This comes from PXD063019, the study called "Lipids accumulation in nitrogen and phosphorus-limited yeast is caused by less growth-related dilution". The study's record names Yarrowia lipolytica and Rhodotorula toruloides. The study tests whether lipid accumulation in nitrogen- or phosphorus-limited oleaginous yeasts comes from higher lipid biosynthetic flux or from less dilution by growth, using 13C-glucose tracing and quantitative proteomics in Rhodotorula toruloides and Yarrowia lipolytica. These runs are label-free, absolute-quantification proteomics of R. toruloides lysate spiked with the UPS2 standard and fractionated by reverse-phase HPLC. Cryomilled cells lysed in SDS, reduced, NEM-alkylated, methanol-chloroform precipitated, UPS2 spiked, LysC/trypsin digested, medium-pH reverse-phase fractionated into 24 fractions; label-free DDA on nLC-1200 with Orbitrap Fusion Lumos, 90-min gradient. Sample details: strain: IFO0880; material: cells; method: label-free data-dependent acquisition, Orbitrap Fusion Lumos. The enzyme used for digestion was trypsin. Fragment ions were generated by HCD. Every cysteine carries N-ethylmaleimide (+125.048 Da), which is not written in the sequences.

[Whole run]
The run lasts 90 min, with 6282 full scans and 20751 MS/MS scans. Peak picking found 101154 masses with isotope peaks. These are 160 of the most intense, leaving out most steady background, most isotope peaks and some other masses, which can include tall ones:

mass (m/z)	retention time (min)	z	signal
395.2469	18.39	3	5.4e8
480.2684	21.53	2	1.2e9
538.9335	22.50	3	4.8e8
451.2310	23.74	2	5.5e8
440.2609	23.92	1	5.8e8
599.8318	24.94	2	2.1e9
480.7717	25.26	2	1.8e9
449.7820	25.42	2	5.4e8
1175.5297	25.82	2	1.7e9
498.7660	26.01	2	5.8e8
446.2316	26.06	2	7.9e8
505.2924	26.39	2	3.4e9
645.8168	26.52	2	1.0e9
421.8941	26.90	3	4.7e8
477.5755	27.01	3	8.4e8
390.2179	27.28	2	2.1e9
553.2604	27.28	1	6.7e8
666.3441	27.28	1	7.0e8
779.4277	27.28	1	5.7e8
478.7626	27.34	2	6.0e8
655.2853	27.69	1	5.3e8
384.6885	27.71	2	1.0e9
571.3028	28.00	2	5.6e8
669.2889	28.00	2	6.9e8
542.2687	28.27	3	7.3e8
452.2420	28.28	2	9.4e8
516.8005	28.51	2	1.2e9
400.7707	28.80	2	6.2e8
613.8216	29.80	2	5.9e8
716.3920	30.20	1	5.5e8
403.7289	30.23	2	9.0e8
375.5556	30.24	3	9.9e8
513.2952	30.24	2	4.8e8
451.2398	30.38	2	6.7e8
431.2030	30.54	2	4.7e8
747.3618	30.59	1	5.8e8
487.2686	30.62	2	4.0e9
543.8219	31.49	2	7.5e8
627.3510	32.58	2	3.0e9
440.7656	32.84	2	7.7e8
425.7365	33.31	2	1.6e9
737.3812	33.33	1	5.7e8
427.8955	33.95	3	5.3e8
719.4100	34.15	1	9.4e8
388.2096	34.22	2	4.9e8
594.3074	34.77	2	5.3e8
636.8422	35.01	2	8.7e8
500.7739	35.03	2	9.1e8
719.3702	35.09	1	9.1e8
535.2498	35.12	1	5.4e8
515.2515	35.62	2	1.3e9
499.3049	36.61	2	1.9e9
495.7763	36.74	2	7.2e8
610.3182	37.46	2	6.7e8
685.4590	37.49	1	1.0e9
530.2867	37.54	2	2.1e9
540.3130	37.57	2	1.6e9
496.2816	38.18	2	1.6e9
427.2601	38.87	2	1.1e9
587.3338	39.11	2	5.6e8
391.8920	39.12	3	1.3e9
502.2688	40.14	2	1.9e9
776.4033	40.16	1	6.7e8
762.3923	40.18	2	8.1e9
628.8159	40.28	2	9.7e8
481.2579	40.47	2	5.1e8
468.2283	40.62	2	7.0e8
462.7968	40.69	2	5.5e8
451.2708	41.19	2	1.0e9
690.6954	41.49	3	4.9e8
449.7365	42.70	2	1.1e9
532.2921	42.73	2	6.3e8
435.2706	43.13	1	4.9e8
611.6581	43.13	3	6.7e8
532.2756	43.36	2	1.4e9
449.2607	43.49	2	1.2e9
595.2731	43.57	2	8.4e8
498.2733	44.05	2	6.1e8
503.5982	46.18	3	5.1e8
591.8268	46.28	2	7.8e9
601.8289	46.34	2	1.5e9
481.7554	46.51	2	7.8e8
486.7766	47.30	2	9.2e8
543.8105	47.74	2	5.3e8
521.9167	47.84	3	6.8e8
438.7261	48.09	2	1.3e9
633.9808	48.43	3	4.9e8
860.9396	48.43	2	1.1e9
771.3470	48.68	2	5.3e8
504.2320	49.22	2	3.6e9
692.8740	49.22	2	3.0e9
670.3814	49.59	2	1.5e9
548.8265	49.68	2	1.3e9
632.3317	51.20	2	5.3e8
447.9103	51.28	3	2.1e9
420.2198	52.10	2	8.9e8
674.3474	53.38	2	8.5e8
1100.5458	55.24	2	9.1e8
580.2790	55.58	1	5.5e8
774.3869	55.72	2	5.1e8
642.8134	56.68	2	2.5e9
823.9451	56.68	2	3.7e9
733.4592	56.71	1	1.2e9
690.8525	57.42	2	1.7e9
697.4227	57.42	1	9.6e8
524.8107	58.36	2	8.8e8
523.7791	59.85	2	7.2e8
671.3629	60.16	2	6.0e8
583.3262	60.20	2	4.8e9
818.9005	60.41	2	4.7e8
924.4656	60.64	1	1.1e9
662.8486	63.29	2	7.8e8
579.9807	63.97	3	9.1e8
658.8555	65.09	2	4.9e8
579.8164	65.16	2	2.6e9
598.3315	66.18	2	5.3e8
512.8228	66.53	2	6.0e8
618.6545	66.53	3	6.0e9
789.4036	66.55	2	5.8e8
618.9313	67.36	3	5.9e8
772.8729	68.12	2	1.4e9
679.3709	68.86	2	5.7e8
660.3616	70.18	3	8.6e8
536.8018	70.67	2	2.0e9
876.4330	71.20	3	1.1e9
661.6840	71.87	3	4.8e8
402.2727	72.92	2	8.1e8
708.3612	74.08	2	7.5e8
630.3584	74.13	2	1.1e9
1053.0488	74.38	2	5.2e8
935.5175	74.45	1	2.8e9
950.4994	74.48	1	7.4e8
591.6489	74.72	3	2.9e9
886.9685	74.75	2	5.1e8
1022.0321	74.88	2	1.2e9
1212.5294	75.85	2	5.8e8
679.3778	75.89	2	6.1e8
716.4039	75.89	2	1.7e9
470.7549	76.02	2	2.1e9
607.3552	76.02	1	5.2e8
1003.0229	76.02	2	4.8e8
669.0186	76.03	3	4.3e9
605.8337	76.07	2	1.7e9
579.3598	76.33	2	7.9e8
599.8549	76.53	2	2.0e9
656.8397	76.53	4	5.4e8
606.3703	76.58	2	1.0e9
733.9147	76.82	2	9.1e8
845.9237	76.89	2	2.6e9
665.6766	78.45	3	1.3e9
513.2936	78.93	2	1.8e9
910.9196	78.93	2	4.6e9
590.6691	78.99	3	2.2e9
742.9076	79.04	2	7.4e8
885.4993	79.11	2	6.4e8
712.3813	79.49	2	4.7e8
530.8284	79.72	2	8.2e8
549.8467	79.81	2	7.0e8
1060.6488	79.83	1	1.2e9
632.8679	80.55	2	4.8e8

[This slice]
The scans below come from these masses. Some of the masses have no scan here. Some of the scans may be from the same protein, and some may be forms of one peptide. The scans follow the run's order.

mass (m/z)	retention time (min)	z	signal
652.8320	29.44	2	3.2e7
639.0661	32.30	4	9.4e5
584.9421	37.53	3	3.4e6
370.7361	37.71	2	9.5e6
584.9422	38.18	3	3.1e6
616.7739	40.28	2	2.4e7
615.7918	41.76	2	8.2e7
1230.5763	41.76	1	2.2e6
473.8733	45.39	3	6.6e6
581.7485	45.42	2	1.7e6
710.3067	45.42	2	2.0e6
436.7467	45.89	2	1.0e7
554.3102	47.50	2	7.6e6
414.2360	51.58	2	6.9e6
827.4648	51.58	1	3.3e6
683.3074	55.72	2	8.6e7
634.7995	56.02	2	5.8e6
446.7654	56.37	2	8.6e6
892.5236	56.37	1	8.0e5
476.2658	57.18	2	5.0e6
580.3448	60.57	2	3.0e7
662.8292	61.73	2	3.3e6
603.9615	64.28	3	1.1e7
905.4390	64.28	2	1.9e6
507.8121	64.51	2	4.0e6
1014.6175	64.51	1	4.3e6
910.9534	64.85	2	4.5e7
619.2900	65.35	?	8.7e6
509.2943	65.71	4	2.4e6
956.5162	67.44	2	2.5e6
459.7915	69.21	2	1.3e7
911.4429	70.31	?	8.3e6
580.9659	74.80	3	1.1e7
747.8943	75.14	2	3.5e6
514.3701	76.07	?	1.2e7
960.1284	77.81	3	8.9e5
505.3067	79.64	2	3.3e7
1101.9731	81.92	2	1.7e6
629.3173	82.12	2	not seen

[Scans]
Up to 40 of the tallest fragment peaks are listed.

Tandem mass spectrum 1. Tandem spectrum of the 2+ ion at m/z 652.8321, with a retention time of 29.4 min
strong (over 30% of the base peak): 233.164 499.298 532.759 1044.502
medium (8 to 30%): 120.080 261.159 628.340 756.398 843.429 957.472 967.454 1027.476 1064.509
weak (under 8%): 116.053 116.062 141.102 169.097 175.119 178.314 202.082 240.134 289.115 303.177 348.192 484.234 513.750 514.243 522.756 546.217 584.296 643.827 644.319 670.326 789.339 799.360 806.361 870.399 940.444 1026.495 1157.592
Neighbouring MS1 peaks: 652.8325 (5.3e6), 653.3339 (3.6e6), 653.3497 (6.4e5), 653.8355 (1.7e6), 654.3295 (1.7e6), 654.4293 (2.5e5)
Sequences that fit:
1. FISNSQEPVQR, probability 99%
Peak annotations: y9 1044.502 | a2 233.164 | y4 499.298 | y7 843.429 | b2 261.159 | imm(F) 120.080 | y5 628.340 | y8 957.472 | y6 756.398 | y9-NH3 1027.476 | y1 175.119 | b3 348.192 | internal-SN 202.082 | p-NH3(2+) 644.319 | y9(2+) 522.756 | p-H2O(2+) 643.827 | y9-H2O 1026.495 | y2 303.177 | y9-NH3(2+) 514.243 | y9-H2O(2+) 513.750 | y8-NH3 940.444 | b7 806.361 | internal-SNS 289.115 | b7-NH3 789.339 | y10 1157.592

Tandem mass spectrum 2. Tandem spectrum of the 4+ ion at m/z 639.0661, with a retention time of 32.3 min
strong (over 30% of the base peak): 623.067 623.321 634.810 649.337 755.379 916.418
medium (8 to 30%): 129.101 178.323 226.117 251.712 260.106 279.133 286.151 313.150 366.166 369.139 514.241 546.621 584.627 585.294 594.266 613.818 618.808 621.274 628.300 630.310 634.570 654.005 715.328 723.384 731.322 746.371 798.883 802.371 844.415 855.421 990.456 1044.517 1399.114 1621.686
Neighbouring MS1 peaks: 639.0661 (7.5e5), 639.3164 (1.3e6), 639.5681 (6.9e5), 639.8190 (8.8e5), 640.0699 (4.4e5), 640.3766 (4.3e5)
Sequences that fit:
1. REPGSTSSNKPDAPTALLHQM[Oxidation]GSR, probability 99%
Peak annotations: p-CH4SO(4+) 623.067 | y14(2+) 755.379 | b9 916.418 | p-NH3(4+) 634.810 | y12(2+) 649.337 | p-CH4SO(4+) iso1 623.321 | y11(2+) 613.818 | b8 802.371 | y6 731.322 | b16(2+) 798.883 | p-H2O(4+) 634.570 | y7 844.415 | b10 1044.517 | b7 715.328 | b17(2+) 855.421 | y5 594.266 | b2 286.151 | y6(2+) 366.166 | y14-H2O(2+) 746.371 | b10-NH3(2+) 514.241 | y16(3+) 584.627 | b19(3+) 654.005 | b6 628.300 | y15(3+) 546.621

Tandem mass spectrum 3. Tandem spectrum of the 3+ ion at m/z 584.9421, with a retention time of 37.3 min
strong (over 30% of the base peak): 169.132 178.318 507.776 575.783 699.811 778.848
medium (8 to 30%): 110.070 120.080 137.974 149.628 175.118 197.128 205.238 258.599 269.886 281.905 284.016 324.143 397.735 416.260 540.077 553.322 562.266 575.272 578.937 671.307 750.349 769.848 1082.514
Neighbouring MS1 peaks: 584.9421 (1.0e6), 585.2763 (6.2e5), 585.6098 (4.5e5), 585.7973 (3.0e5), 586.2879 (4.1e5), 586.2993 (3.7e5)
Sequences that fit:
1. PVGTGSGDGDDELHLQR, probability 90%
Peak annotations: y15(2+) 778.848 | a2 169.132 | y13(2+) 699.811 | y15-H2O(2+) 769.848 | y4 553.322 | y3 416.260 | imm(H) 110.070 | b2 197.128 | y14(2+) 750.349 | y9 1082.514 | p-H2O(3+) 578.937 | b8 671.307 | y1 175.118

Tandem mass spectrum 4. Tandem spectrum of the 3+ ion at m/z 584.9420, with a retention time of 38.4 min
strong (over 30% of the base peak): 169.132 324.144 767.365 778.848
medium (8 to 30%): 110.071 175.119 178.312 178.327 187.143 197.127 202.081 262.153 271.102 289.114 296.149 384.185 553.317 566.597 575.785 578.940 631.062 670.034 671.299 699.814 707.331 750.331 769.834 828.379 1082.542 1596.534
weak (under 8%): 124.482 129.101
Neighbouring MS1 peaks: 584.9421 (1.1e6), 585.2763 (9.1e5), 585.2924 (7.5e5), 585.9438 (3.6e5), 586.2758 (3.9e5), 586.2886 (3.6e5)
Same precursor as scan 3. Recurring here: that scan's b2, b8, y1, y4, y13(2+) and y15(2+).
Sequences that fit:
1. PVGTGSGDGDDELHLQR, probability 90%
Peak annotations: y15(2+) 778.848 | a2 169.132 | y13(2+) 699.814 | y15-H2O(2+) 769.834 | imm(H) 110.071 | y16(2+) 828.379 | y1 175.119 | p-H2O(3+) 578.940 | y9 1082.542 | internal-GSG 202.081 | y4 553.317 | b8 671.299 | y14(2+) 750.331 | b2 197.127

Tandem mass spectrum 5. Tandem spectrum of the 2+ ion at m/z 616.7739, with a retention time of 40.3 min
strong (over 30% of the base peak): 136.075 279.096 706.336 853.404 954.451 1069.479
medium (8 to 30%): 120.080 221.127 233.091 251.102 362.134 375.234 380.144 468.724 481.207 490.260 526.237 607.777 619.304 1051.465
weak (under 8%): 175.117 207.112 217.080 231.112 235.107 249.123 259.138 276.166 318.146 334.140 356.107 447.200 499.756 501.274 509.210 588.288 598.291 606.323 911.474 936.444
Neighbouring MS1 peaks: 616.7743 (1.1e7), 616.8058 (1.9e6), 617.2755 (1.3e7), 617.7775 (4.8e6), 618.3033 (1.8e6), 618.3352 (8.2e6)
Sequences that fit:
1. YDTFSEDVTR, probability 99%
Peak annotations: y6 706.336 | y8 954.451 | y7 853.404 | imm(Y) 136.075 | b2 279.096 | y9 1069.479 | a2 251.102 | y8-H2O(2+) 468.724 | y5 619.304 | internal-TF-CO 221.127 | b3 380.144 | y4 490.260 | b3-H2O 362.134 | y9-H2O 1051.465 | imm(F) 120.080 | y3 375.234 | y9-H2O(2+) 526.237 | internal-TF 249.123 | y1 175.117 | y8-H2O 936.444 | y2 276.166 | internal-FS-CO 207.112 | internal-DT 217.080 | internal-FS 235.107 | y2-NH3 259.138 | internal-TF-H2O 231.112

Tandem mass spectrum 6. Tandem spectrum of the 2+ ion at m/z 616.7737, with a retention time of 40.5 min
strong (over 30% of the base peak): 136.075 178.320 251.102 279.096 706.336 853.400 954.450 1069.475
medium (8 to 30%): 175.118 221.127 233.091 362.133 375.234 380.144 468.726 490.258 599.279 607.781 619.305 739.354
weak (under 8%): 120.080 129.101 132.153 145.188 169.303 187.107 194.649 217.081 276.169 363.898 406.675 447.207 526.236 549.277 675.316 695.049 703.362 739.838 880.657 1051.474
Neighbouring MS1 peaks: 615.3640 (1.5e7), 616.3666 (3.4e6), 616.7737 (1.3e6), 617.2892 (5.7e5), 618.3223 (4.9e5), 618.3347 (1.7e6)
The same precursor as scan 5 and at about the same time. The peaks in common include scan 5's y2, y3, y4, y5, y6, y7, y8 and y9.
Sequences that fit:
1. YDTFSEDVTR, probability 99%
Peak annotations: y6 706.336 | y8 954.450 | imm(Y) 136.075 | y7 853.400 | b2 279.096 | a2 251.102 | y9 1069.475 | b3 380.144 | y5 619.305 | b3-H2O 362.133 | y8-H2O(2+) 468.726 | y4 490.258 | y3 375.234 | y1 175.118 | y9-H2O 1051.474 | y9-H2O(2+) 526.236 | y2 276.169 | imm(F) 120.080 | internal-DT 217.081

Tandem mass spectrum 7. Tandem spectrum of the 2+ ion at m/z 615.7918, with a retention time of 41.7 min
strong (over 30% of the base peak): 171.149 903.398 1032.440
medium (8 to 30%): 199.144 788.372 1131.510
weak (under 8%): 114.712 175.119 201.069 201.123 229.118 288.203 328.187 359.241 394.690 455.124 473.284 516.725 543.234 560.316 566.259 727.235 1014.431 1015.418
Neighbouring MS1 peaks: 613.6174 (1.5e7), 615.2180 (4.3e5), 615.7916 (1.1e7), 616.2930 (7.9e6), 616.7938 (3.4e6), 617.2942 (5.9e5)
Sequences that fit:
1. VVEDCSNALR, probability 99%
Peak annotations: y8 1032.440 | a2 171.149 | y7 903.398 | b2 199.144 | y6 788.372 | y9 1131.510 | y8-H2O 1014.431 | y5 560.316 | y1 175.119 | y9(2+) 566.259 | y4 473.284 | internal-VE 229.118 | y3 359.241 | y2 288.203 | internal-VE-CO 201.123 | b3 328.187 | y8-NH3 1015.418 | y8(2+) 516.725 | y6(2+) 394.690

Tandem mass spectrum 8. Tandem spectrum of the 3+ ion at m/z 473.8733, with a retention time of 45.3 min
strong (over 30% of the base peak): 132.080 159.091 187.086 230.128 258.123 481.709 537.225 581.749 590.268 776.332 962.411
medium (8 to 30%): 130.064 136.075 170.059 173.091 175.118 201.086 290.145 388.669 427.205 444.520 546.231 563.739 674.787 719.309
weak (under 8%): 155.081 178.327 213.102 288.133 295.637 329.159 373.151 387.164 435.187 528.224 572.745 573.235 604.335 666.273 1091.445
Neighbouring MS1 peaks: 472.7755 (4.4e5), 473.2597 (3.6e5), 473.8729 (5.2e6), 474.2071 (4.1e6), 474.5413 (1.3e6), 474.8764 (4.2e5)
Sequences that fit:
1. AWAEWGEYHDR, probability 99%
Peak annotations: y7(2+) 481.709 | y9(2+) 581.749 | y6 776.332 | y7 962.411 | a2 230.128 | imm(W) 159.091 | b2 258.123 | y8-H2O(2+) 537.225 | y4 590.268 | internal-AE-CO 173.091 | y8(2+) 546.231 | y3 427.205 | y1 175.118 | internal-AE 201.086 | y5 719.309 | y6(2+) 388.669 | y2 290.145 | imm(Y) 136.075 | y10(2+) 674.787 | y10-NH3(2+) 666.273 | y4(2+) 295.637 | y4-NH3 573.235 | y9-H2O(2+) 572.745 | internal-EWG 373.151 | y8 1091.445 | b3 329.159 | internal-WAE 387.164

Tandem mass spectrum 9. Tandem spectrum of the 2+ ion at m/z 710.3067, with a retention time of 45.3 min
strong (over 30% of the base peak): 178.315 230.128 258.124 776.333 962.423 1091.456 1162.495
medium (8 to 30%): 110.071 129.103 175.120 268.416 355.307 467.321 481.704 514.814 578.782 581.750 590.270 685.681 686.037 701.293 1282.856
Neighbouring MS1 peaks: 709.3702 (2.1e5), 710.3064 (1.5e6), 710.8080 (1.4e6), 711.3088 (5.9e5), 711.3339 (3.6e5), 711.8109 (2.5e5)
The same neutral mass as scan 8, at another charge and at about the same time. Recurring here: scan 8's b2, y1, y4, y6, y7, y7(2+), y8 and y9(2+).
Sequences that fit:
1. AWAEWGEYHDR, probability 99%
Peak annotations: y9 1162.495 | y7 962.423 | y6 776.333 | y8 1091.456 | b2 258.124 | a2 230.128 | y9(2+) 581.750 | y4 590.270 | y7(2+) 481.704 | y1 175.120 | imm(H) 110.071

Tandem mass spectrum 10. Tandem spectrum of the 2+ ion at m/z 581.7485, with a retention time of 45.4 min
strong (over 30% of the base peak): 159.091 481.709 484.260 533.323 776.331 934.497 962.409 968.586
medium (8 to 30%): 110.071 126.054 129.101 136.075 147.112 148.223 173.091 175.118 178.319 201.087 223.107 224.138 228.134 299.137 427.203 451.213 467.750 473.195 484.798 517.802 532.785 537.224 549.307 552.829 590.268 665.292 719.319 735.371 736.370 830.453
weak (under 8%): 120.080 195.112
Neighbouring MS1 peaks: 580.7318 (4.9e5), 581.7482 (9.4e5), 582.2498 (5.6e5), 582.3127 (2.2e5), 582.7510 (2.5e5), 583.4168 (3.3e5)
Relative to scan 8, the neutral mass is about 257.12 Da lighter. Shared peaks include that scan's y1, y3, y4, y6, y7 and y7(2+).
Sequences that fit:
1. AEWGEYHDR, probability 99%
Peak annotations: y7(2+) 481.709 | y6 776.331 | y7 962.409 | imm(W) 159.091 | y7-NH3(2+) 473.195 | a2 173.091 | y1 175.118 | y4 590.268 | b2 201.087 | imm(H) 110.071 | imm(Y) 136.075 | y8-H2O(2+) 537.224 | y3 427.203

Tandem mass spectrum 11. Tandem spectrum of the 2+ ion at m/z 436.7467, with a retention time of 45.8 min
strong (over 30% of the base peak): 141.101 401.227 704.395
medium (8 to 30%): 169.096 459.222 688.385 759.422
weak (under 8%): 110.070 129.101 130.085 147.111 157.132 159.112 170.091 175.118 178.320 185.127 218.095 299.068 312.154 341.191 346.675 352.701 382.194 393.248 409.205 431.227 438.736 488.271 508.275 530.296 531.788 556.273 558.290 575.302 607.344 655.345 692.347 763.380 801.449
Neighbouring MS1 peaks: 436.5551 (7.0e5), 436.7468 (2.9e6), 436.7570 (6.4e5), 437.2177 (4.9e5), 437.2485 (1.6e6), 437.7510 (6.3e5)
Sequences that fit:
1. APPVDFVK, probability 99%
Peak annotations: y6 704.395 | y7(2+) 401.227 | a2 141.101 | b2 169.096 | internal-PVDF 459.222 | y6(2+) 352.701 | internal-PVDFV 558.290 | internal-PVD 312.154 | y1 147.111 | y3 393.248 | y4 508.275 | y7 801.449 | y5 607.344 | y1-H2O 129.101 | y1-NH3 130.085 | internal-PPVDFV 655.345 | internal-PPVDF 556.273 | internal-PPVD 409.205

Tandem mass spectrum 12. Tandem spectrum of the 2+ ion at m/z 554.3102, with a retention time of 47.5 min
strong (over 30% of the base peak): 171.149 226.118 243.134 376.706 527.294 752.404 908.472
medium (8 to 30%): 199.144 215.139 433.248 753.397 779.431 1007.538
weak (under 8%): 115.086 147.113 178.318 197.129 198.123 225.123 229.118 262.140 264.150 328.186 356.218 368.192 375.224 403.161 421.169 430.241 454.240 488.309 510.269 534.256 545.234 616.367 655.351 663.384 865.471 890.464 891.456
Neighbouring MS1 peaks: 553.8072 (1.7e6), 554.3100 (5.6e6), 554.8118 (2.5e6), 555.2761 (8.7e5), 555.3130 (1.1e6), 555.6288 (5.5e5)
Sequences that fit:
1. VVEYQLIDK as its M+1 isotope, probability 99%
Peak annotations: y7 908.472 | a2 171.149 | b2 199.144 | y6 779.431 | y8 1007.538 | y2 262.140 | internal-EYQL 534.256 | internal-EYQ 421.169 | y7-H2O 890.464 | y3 375.224 | b3 328.186 | y5 616.367 | internal-EYQ-H2O 403.161 | y4 488.309 | y1 147.113

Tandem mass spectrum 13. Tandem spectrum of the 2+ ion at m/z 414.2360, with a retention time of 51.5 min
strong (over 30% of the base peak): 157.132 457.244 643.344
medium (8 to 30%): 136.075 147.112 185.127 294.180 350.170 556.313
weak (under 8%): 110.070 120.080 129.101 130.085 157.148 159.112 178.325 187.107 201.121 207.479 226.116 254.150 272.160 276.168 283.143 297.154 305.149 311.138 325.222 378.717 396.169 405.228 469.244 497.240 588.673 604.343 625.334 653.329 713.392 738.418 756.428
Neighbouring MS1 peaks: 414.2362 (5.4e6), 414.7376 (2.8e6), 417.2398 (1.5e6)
Sequences that fit:
1. ALSVYFK, probability 99%
Peak annotations: y5 643.344 | a2 157.132 | y3 457.244 | y2 294.180 | b2 185.127 | internal-SVY 350.170 | imm(Y) 136.075 | y1 147.112 | y4 556.313 | y6 756.428 | y1-H2O 129.101 | internal-YF-CO 283.143 | imm(F) 120.080 | internal-SV-CO 159.112 | y1-NH3 130.085 | b3 272.160 | internal-SV 187.107 | p-H2O(2+) 405.228 | internal-SVYF 497.240 | y6-H2O 738.418 | internal-YF 311.138 | b3-H2O 254.150 | internal-LS 201.121 | y5-H2O 625.334 | y2-H2O 276.168 | y6(2+) 378.717

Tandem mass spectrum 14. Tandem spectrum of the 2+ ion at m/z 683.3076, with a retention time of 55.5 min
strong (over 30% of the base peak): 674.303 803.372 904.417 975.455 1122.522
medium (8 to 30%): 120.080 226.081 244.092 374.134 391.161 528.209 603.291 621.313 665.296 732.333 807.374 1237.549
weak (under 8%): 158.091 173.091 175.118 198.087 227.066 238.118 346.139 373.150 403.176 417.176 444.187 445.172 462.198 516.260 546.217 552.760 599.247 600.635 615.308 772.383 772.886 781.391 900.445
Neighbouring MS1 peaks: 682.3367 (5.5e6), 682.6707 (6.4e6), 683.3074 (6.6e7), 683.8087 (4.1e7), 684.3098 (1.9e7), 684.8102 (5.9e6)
Sequences that fit:
1. QDFATAESICR, probability 99%
Peak annotations: p-H2O(2+) 674.303 | y7 904.417 | y6 803.372 | y9 1122.522 | y8 975.455 | y5 732.333 | y4 603.291 | b2 244.092 | imm(F) 120.080 | b3 391.161 | b3-NH3 374.134 | b2-H2O 226.081 | y10 1237.549 | b4-NH3 445.172 | y1-NH3 158.091 | b5-NH3 546.217 | y2 403.176 | b2-NH3 227.066 | b4-H2O 444.187 | y1 175.118 | b3-H2O 373.150 | b4 462.198 | y3 516.260 | y9-H2O(2+) 552.760 | internal-AT 173.091

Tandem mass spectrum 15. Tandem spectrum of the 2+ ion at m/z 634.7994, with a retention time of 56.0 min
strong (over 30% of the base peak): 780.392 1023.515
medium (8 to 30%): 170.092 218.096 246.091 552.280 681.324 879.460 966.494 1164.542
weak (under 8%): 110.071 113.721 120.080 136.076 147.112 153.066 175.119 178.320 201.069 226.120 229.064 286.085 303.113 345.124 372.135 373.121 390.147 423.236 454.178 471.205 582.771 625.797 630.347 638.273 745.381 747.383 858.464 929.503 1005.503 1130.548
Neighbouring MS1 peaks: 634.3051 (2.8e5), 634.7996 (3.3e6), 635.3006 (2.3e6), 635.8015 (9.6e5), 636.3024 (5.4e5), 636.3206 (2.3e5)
Sequences that fit:
1. NMGSVVEETFR, probability 99%
Peak annotations: y9 1023.515 | y6 780.392 | a2 218.096 | y5 681.324 | y7 879.460 | b2 246.091 | y8 966.494 | y4 552.280 | b4-H2O 372.135 | b3 303.113 | y9-H2O 1005.503 | y3 423.236 | b4 390.147 | b5-H2O 471.205 | p-H2O(2+) 625.797 | b2-NH3 229.064 | y1 175.119 | b3-NH3 286.085 | b4-NH3 373.121 | imm(F) 120.080

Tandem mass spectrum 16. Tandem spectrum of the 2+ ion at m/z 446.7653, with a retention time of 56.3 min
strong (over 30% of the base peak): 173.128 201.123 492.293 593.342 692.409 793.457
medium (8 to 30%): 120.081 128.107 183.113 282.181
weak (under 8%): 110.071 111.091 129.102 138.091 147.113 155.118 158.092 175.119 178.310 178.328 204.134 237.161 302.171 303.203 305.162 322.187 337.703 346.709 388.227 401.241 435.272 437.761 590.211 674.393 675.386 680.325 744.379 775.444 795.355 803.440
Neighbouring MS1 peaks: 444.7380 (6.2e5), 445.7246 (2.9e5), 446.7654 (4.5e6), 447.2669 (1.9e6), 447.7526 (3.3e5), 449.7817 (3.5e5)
Sequences that fit:
1. VTVTGIFR, probability 99%
Peak annotations: y6 692.409 | y5 593.342 | a2 173.128 | y7 793.457 | b2 201.123 | y4 492.293 | b2-H2O 183.113 | b3-H2O 282.181 | imm(F) 120.081 | y1 175.119 | y7-H2O 775.444 | p-H2O(2+) 437.761 | y2-NH3 305.162 | y7-H2O(2+) 388.227 | y3 435.272 | y2 322.187 | y6-H2O 674.393 | y6-H2O(2+) 337.703 | y6(2+) 346.709 | internal-TVT 302.171 | b4 401.241 | y1-NH3 158.092 | y6-NH3 675.386

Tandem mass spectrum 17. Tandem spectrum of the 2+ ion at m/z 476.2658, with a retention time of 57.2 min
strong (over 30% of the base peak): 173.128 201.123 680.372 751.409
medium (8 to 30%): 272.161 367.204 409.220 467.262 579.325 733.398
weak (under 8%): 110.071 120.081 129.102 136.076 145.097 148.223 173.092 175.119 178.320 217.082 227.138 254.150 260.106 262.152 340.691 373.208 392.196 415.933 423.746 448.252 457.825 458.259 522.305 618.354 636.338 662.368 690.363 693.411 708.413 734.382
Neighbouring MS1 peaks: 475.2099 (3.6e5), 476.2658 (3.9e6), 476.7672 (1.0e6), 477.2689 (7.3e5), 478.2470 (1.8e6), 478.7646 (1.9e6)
Sequences that fit:
1. SLATGLFSR, probability 99%
Peak annotations: y7 751.409 | a2 173.128 | y6 680.372 | b2 201.123 | y5 579.325 | y7-H2O(2+) 367.204 | y7-H2O 733.398 | b3 272.161 | y3 409.220 | p-H2O(2+) 467.262 | y4 522.305 | internal-AT 173.092 | y8-H2O(2+) 423.746 | y2 262.152 | y1 175.119 | imm(F) 120.081 | internal-AT-CO 145.097 | y6(2+) 340.691 | y7-NH3 734.382 | y6-H2O 662.368 | b4 373.208 | y3-NH3 392.196 | b3-H2O 254.150

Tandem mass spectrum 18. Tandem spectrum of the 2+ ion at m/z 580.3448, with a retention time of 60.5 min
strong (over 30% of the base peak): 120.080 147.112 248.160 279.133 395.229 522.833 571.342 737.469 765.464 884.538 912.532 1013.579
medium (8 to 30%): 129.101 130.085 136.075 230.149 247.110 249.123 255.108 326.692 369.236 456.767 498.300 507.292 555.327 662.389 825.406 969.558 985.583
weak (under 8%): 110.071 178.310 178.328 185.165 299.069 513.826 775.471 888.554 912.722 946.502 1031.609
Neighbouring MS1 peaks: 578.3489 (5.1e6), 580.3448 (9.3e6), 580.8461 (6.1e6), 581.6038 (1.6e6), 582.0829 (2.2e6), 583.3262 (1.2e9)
Sequences that fit:
1. DRLLGPIFTK, probability 99%
Peak annotations: b8 912.532 | b7 765.464 | y9(2+) 522.833 | y2 248.160 | imm(F) 120.080 | y1 147.112 | b9 1013.579 | p-H2O(2+) 571.342 | y3 395.229 | a7 737.469 | a8 884.538 | y1-H2O 129.101 | b5 555.327 | b6(2+) 326.692 | y1-NH3 130.085 | y6 662.389 | y2-H2O 230.149 | a9 985.583 | b4 498.300 | b8(2+) 456.767 | b2-NH3 255.108 | b9(2+) 507.292 | internal-FT 249.123 | y7 775.471 | y9-H2O(2+) 513.826 | y8 888.554

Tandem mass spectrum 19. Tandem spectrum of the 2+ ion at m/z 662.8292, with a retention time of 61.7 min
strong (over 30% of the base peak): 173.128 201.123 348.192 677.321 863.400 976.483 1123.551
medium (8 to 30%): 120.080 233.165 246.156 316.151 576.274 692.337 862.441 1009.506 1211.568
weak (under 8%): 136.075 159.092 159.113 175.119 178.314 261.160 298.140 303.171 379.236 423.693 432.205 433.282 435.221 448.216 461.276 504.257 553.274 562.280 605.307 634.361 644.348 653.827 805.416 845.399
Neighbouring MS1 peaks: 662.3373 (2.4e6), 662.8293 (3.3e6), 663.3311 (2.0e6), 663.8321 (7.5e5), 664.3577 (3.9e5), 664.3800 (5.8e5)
Sequences that fit:
1. LSDFGLSTGFH[Oxidation]K, probability 65%
2. something else, probability 35%
Peak annotations: a2 173.128 | b2 201.123 | y8 862.441 | y6 692.337 | imm(F) 120.080 | y11 1211.568 | y9 1009.506 | b3 316.151 | y5 605.307 | y4 504.257 | p-H2O(2+) 653.827 | y7 805.416 | b3-H2O 298.140

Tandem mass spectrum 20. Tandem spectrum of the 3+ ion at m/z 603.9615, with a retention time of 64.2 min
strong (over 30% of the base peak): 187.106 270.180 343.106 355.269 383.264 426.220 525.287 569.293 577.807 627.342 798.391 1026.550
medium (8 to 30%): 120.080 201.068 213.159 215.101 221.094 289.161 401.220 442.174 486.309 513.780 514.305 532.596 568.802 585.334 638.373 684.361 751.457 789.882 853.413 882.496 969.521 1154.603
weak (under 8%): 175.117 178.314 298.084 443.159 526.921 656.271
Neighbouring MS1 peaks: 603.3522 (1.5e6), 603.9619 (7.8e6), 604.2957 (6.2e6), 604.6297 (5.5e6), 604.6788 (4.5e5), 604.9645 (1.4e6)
Sequences that fit:
1. DVCNVQGSMLLVHNR, probability 99%
Peak annotations: y13(2+) 798.391 | a2 187.106 | y9 1026.550 | y10(2+) 577.807 | internal-CN 343.106 | y4 525.287 | y11(2+) 627.342 | y3 426.220 | y10-NH3(2+) 569.293 | y5 638.373 | y10 1154.603 | y12(2+) 684.361 | y9(2+) 513.780 | y10-H2O(2+) 568.802 | y6 751.457 | b2 215.101 | y13(3+) 532.596 | y13-NH3(2+) 789.882 | internal-VCN 442.174 | y7 882.496 | y2 289.161 | y8 969.521 | internal-LV 213.159 | b3 443.159 | b5 656.271 | y1 175.117

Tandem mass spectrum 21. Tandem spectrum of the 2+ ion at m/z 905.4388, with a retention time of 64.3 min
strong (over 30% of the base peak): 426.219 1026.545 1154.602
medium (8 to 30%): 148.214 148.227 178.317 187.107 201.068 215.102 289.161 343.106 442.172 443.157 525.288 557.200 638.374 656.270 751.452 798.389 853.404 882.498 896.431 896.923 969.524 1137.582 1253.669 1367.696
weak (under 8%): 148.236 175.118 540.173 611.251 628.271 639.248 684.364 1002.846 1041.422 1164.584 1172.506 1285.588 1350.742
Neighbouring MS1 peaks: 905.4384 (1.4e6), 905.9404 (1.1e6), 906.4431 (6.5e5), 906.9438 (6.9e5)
The same neutral mass as scan 20, at another charge and at about the same time. Shared peaks include scan 20's y5, y6, y7, y8, y9, y10, y12(2+) and y13(2+).
Sequences that fit:
1. DVCNVQGSMLLVHNR, probability 99%
Peak annotations: y10 1154.602 | y9 1026.545 | y3 426.219 | y4 525.288 | y13(2+) 798.389 | b5 656.270 | b4 557.200 | internal-CN 343.106 | p-NH3(2+) 896.923 | y8 969.524 | y5 638.374 | y2 289.161 | b3 443.157 | y11 1253.669 | y7 882.498 | y6 751.452 | internal-VCN 442.172 | a2 187.107 | b2 215.102 | y10-NH3 1137.582 | p-H2O(2+) 896.431 | y1 175.118 | b11 1285.588 | y12(2+) 684.364 | a5 628.271 | b10 1172.506 | b4-NH3 540.173 | b5-NH3 639.248 | b9-H2O 1041.422

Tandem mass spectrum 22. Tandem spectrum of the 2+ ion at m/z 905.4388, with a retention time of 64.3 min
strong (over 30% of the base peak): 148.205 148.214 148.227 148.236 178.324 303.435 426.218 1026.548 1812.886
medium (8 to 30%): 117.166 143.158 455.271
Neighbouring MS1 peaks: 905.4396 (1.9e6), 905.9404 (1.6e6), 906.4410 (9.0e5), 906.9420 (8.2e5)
Sequences that fit:
1. DVCNVQGSMLLVHNR, probability 60%
2. something else, probability 40%
Peak annotations: y9 1026.548 | y3 426.218

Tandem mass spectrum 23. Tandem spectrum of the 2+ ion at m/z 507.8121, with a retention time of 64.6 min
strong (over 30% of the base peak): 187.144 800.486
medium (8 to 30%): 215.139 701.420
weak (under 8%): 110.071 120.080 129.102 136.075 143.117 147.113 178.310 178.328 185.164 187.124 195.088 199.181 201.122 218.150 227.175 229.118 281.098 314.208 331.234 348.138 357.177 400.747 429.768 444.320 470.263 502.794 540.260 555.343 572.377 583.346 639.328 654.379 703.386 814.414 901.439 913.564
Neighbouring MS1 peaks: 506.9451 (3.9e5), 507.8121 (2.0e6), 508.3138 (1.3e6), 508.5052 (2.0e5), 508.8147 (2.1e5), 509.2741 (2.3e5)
Sequences that fit:
1. TIVEQLLAK, probability 99%
Peak annotations: y7 800.486 | a2 187.144 | b2 215.139 | y6 701.420 | y5 572.377 | y7(2+) 400.747 | y1 147.113 | internal-IVEQ 470.263 | y2 218.150 | y3 331.234 | b3 314.208 | y1-H2O 129.102 | y8 913.564 | internal-VE 229.118 | internal-VEQ 357.177 | internal-LL 227.175 | internal-LL-CO 199.181 | y4 444.320 | y2-NH3 201.122

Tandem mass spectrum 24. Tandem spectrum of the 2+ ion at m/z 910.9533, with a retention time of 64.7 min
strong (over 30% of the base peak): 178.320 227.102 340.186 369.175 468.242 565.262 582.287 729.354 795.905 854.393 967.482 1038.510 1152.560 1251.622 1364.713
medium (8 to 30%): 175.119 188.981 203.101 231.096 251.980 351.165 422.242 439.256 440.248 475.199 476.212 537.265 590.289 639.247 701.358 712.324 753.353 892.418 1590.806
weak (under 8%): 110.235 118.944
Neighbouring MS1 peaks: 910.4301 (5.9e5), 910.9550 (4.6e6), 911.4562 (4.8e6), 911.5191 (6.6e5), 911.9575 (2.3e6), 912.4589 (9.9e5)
Sequences that fit:
1. TEPELVNALTYENATR, probability 99%
Peak annotations: y10 1152.560 | y14(2+) 795.905 | y7 854.393 | y8 967.482 | y11 1251.622 | internal-PEL 340.186 | y12 1364.713 | internal-EP 227.102 | y9 1038.510 | y14 1590.806 | y6 753.353 | b2 231.096 | internal-PELV 439.256 | y5 590.289 | a2 203.101 | y1 175.119

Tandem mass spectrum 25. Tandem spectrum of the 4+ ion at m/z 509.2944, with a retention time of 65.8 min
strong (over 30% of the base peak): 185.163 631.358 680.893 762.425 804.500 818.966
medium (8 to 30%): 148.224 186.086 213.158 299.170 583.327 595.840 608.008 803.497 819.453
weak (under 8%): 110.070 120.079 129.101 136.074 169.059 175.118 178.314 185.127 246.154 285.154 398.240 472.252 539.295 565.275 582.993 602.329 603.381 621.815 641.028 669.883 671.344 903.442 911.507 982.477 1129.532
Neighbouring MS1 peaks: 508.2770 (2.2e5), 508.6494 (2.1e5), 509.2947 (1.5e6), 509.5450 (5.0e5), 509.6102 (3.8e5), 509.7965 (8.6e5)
Sequences that fit:
1. IVGQIYVALLRAHQPEAR, probability 99%
Peak annotations: y13(2+) 762.425 | y14(2+) 818.966 | a2 185.163 | y11(2+) 631.358 | y12(2+) 680.893 | y16(3+) 608.008 | b2 213.158 | internal-GQ 186.086 | y10(2+) 595.840 | internal-GQI 299.170 | y17(3+) 641.028 | imm(Y) 136.074 | y16(2+) 911.507 | y9(2+) 539.295 | y4 472.252 | y2 246.154 | internal-VGQ 285.154 | imm(H) 110.070 | b4 398.240 | y1 175.118 | internal-AL 185.127

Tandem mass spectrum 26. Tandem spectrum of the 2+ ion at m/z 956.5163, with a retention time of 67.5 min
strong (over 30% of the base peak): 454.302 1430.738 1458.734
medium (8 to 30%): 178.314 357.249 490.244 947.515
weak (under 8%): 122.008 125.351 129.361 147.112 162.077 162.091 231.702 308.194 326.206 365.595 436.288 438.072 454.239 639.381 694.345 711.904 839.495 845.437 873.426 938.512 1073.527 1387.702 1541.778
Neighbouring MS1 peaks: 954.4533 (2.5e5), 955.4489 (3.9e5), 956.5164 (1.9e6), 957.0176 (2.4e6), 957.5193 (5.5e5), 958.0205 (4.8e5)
Sequences that fit:
1. [Acetyl]-SFGRPANTSLSLGGAPPLK, probability 90%
Peak annotations: b15 1458.734 | y4 454.302 | a15 1430.738 | p-H2O(2+) 947.515 | b4 490.244 | y3 357.249 | b14 1387.702 | y7 639.381 | b14(2+) 694.345 | y4-H2O 436.288 | y15(2+) 711.904 | internal-PPL 308.194 | y9 839.495 | b10 1073.527 | b8 873.426 | y1 147.112

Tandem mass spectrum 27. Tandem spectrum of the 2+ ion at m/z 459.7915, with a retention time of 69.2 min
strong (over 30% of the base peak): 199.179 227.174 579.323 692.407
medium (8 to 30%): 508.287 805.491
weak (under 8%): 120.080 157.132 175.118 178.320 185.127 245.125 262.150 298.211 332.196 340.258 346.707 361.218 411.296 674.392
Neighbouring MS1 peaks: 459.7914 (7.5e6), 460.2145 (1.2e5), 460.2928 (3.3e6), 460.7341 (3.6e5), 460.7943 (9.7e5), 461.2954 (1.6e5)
Sequences that fit:
1. ILLAFVSR, probability 99%
Peak annotations: y6 692.407 | a2 199.179 | y5 579.323 | b2 227.174 | y4 508.287 | y7 805.491 | b3 340.258 | y3 361.218 | internal-LA 185.127 | internal-LA-CO 157.132 | y1 175.118 | internal-LLA 298.211 | y2 262.150 | y6(2+) 346.707 | imm(F) 120.080 | internal-LAF 332.196 | b4 411.296 | y6-H2O 674.392 | y2-NH3 245.125

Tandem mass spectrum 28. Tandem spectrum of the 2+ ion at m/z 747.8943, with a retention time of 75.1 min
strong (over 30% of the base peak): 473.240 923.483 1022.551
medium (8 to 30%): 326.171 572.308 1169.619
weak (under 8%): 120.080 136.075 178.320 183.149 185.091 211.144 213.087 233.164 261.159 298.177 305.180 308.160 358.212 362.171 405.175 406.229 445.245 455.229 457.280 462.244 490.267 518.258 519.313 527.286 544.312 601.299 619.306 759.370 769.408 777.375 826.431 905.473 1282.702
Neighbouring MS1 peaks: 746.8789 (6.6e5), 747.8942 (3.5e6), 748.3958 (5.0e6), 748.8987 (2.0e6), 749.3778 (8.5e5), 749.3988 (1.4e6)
Sequences that fit:
1. DPLFVPGSYLTSAK, probability 99%
Peak annotations: y9 923.483 | y10 1022.551 | b4 473.240 | b3 326.171 | b5 572.308 | y11 1169.619 | a4 445.245 | b2 213.087 | a5 544.312 | b3-H2O 308.160 | a2 185.091 | internal-PL 211.144 | internal-PLF 358.212 | y4 406.229 | y9-H2O 905.473 | internal-LF 261.159 | y12 1282.702 | internal-PL-CO 183.149 | y8 826.431 | imm(F) 120.080 | y5 519.313 | a3 298.177 | internal-PGSYLT 619.306 | y9(2+) 462.244 | internal-PGSYL 518.258 | b4-H2O 455.229 | internal-PGSY 405.175 | imm(Y) 136.075 | internal-LF-CO 233.164 | y7 769.408 | internal-PLFV 457.280 | y3 305.180

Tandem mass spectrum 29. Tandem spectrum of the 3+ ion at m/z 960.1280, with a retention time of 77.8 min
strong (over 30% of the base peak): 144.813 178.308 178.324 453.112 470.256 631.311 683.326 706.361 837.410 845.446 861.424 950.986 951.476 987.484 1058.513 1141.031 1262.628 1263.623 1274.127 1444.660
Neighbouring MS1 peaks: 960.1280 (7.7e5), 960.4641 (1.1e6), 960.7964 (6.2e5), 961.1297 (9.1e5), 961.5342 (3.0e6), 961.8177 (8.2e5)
Sequences that fit:
1. VGVVDQPPEQVTNAAEDAANLEAYYSK, probability 60%
2. something else, probability 40%
Peak annotations: y9 1058.513 | y21(2+) 1141.031 | y5 631.311 | y13 1444.660 | y8 987.484 | b5 470.256

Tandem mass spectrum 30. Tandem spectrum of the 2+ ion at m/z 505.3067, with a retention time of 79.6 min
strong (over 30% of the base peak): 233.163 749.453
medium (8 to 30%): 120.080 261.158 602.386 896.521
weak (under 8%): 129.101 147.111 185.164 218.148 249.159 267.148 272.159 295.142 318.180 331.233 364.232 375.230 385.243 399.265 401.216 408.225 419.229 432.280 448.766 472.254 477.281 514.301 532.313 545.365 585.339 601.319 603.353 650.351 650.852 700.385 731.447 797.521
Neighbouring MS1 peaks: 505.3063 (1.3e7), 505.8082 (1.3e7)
Sequences that fit:
1. LFFGITIAK, probability 99%
Peak annotations: y7 749.453 | a2 233.163 | imm(F) 120.080 | y6 602.386 | b2 261.158 | y8 896.521 | y4 432.280 | y7(2+) 375.230 | y2 218.148 | y5 545.365 | y3 331.233 | internal-FF-CO 267.148 | internal-FGIT 419.229 | y8(2+) 448.766 | b3 408.225 | y1 147.111 | internal-GIT 272.159 | internal-GITI 385.243 | internal-FF 295.142 | y7-H2O 731.447 | y1-H2O 129.101 | internal-FGI 318.180

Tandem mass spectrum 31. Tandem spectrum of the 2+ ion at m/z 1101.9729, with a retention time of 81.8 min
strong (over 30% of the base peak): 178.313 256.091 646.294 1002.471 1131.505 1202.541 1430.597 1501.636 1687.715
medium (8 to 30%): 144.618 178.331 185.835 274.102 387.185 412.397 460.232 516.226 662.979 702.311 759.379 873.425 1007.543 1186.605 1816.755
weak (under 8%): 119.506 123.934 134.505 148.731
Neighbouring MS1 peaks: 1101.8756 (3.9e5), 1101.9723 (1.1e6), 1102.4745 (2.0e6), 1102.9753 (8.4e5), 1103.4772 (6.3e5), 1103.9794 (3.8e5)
Sequences that fit:
1. DSALEWACAEENLGEGPMR, probability 99%
Peak annotations: y13 1501.636 | y12 1430.597 | y14 1687.715 | y10 1131.505 | b3-H2O 256.091 | y9 1002.471 | y6 646.294 | y11 1202.541 | b5 516.226 | y4 460.232 | b3 274.102 | b4 387.185 | y8 873.425 | y15 1816.755 | y7 759.379 | b6 702.311

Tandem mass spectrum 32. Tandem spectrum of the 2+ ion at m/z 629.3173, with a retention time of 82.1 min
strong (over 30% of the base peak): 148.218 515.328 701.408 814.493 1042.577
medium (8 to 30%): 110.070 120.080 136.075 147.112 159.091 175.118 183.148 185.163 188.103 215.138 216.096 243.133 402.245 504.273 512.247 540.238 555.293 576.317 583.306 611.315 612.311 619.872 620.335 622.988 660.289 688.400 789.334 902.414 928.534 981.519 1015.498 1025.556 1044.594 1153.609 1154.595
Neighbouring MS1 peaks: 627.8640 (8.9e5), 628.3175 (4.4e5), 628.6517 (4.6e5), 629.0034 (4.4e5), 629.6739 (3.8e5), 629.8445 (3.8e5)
Sequences that fit:
1. ELLLECAWR, probability 90%
Peak annotations: y5 789.334 | y6 902.414 | y1 175.118 | y7 1015.498 | a2 215.138 | imm(W) 159.091 | b2 243.133 | y4 660.289

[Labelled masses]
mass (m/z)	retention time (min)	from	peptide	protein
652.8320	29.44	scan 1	FISNSQEPVQR	BY PROTMAP: gi|647399608|emb|CDR44506.1| RHTO0S09e05138g1_1 [Rhodosporidium toruloides] (A0A0K3CM68)
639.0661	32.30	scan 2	REPGSTSSNKPDAPTALLHQM[Oxidation]GSR	BY PROTMAP: gi|647399608|emb|CDR44506.1| RHTO0S09e05138g1_1 [Rhodosporidium toruloides] (A0A0K3CM68)
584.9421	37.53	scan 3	PVGTGSGDGDDELHLQR	Pyridoxal phosphate-dependent transferase (A0A0K3CAL6)
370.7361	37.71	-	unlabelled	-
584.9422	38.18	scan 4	PVGTGSGDGDDELHLQR	Pyridoxal phosphate-dependent transferase (A0A0K3CAL6)
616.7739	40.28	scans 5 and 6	YDTFSEDVTR	Serine/threonine-protein kinase CBK1 (A0A2T0A0Q5)
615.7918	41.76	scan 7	VVEDCSNALR	BY PROTMAP: gi|342321232|gb|EGU13166.1| ADP/ATP carrier receptor [Rhodotorula glutinis ATCC 204091] (A0A0K3CQ54)
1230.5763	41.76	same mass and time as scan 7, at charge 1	VVEDCSNALR	BY PROTMAP: gi|342321232|gb|EGU13166.1| ADP/ATP carrier receptor [Rhodotorula glutinis ATCC 204091] (A0A0K3CQ54)
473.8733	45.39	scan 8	AWAEWGEYHDR	BY PROTMAP: gi|647399608|emb|CDR44506.1| RHTO0S09e05138g1_1 [Rhodosporidium toruloides] (A0A0K3CM68)
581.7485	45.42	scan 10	AEWGEYHDR	BY PROTMAP: gi|647399608|emb|CDR44506.1| RHTO0S09e05138g1_1 [Rhodosporidium toruloides] (A0A0K3CM68)
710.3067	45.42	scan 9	AWAEWGEYHDR	BY PROTMAP: gi|647399608|emb|CDR44506.1| RHTO0S09e05138g1_1 [Rhodosporidium toruloides] (A0A0K3CM68)
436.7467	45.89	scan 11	APPVDFVK	BY PROTMAP: gi|647399608|emb|CDR44506.1| RHTO0S09e05138g1_1 [Rhodosporidium toruloides] (A0A0K3CM68)
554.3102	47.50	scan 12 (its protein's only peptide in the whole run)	VVEYQLIDK as its M+1 isotope	Uracil-DNA glycosylase-like protein (A0A0K3CPS9) (rests on one peptide)
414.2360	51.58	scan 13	ALSVYFK	BY PROTMAP: gi|647399608|emb|CDR44506.1| RHTO0S09e05138g1_1 [Rhodosporidium toruloides] (A0A0K3CM68)
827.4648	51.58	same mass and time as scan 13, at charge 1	ALSVYFK	BY PROTMAP: gi|647399608|emb|CDR44506.1| RHTO0S09e05138g1_1 [Rhodosporidium toruloides] (A0A0K3CM68)
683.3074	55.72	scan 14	QDFATAESICR	BY PROTMAP: gi|342321232|gb|EGU13166.1| ADP/ATP carrier receptor [Rhodotorula glutinis ATCC 204091] (A0A0K3CQ54)
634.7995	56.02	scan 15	NMGSVVEETFR	BY PROTMAP: gi|647399608|emb|CDR44506.1| RHTO0S09e05138g1_1 [Rhodosporidium toruloides] (A0A0K3CM68)
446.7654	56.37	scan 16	VTVTGIFR	DNA helicase (A0A0K3C9U6)
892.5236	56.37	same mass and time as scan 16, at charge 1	VTVTGIFR	DNA helicase (A0A0K3C9U6)
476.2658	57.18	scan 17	SLATGLFSR	BY PROTMAP: gi|647399608|emb|CDR44506.1| RHTO0S09e05138g1_1 [Rhodosporidium toruloides] (A0A0K3CM68)
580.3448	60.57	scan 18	DRLLGPIFTK	BY PROTMAP: gi|647399608|emb|CDR44506.1| RHTO0S09e05138g1_1 [Rhodosporidium toruloides] (A0A0K3CM68)
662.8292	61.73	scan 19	LSDFGLSTGFH[Oxidation]K (uncertain)	Serine/threonine-protein kinase CBK1 (A0A2T0A0Q5), if the peptide is right
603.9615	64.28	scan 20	DVCNVQGSMLLVHNR	DNA helicase (A0A0K3C9U6)
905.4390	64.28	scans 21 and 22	DVCNVQGSMLLVHNR	DNA helicase (A0A0K3C9U6)
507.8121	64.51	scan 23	TIVEQLLAK	BY PROTMAP: gi|647399608|emb|CDR44506.1| RHTO0S09e05138g1_1 [Rhodosporidium toruloides] (A0A0K3CM68)
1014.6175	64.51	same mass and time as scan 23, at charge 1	TIVEQLLAK	BY PROTMAP: gi|647399608|emb|CDR44506.1| RHTO0S09e05138g1_1 [Rhodosporidium toruloides] (A0A0K3CM68)
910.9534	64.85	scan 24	TEPELVNALTYENATR	BY PROTMAP: gi|342321232|gb|EGU13166.1| ADP/ATP carrier receptor [Rhodotorula glutinis ATCC 204091] (A0A0K3CQ54)
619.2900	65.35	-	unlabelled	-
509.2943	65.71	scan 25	IVGQIYVALLRAHQPEAR	BY PROTMAP: gi|647399608|emb|CDR44506.1| RHTO0S09e05138g1_1 [Rhodosporidium toruloides] (A0A0K3CM68)
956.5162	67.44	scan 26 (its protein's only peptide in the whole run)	[Acetyl]-SFGRPANTSLSLGGAPPLK	BY PROTMAP: gi|472587662|gb|EMS25158.1| cytochrome c oxidase assembly protein COX19 [Rhodosporidium toruloides NP11] gi|647398718|emb|CDR42897.1| RHTO0S07e05248g1_1 [Rhodosporidium toruloides] (A0A0K3CG43) (rests on one peptide)
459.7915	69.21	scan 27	ILLAFVSR	BY PROTMAP: gi|647399608|emb|CDR44506.1| RHTO0S09e05138g1_1 [Rhodosporidium toruloides] (A0A0K3CM68)
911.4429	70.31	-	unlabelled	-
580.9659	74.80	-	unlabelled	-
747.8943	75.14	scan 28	DPLFVPGSYLTSAK	BY PROTMAP: gi|647399608|emb|CDR44506.1| RHTO0S09e05138g1_1 [Rhodosporidium toruloides] (A0A0K3CM68)
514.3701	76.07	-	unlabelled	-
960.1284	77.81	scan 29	VGVVDQPPEQVTNAAEDAANLEAYYSK (uncertain)	Pyridoxal phosphate-dependent transferase (A0A0K3CAL6), if the peptide is right
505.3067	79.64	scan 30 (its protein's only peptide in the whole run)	LFFGITIAK	RHTO0S11e06920g1_1 (A0A061BDK9) (rests on one peptide)
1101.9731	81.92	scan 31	DSALEWACAEENLGEGPMR	DNA helicase (A0A0K3C9U6)
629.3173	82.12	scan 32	ELLLECAWR	BY PROTMAP: gi|647399608|emb|CDR44506.1| RHTO0S09e05138g1_1 [Rhodosporidium toruloides] (A0A0K3CM68)

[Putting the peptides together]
- Scans 1, 2, 8, 9, 10, 11, 13, 15, 17, 18, 23, 25, 27, 28 and 32: 14 peptides of BY PROTMAP: gi|647399608|emb|CDR44506.1| RHTO0S09e05138g1_1 [Rhodosporidium toruloides] (FGENESH: predicted gene_11.134, A0A0K3CM68). These scans cover residues 200-210, 497-504, 1140-1172, 1308-1317, 1414-1420, 1884-1901, 2076-2086, 2409-2417, 2451-2472, 2698-2706 and 3003-3013 of its 3720 residues.
- Scans 7, 14 and 24: 3 peptides of BY PROTMAP: gi|342321232|gb|EGU13166.1| ADP/ATP carrier receptor [Rhodotorula glutinis ATCC 204091] (FGENESH: predicted gene_9.508, A0A0K3CQ54). These scans cover residues 169-178, 506-516 and 558-573 of its 837 residues.
- Scans 16, 20, 21 and 31: 3 peptides of DNA helicase (FGENESH: predicted gene_4.171, A0A0K3C9U6). These scans cover residues 372-390, 478-492 and 537-544 of its 1074 residues. Scan 22 may belong here too.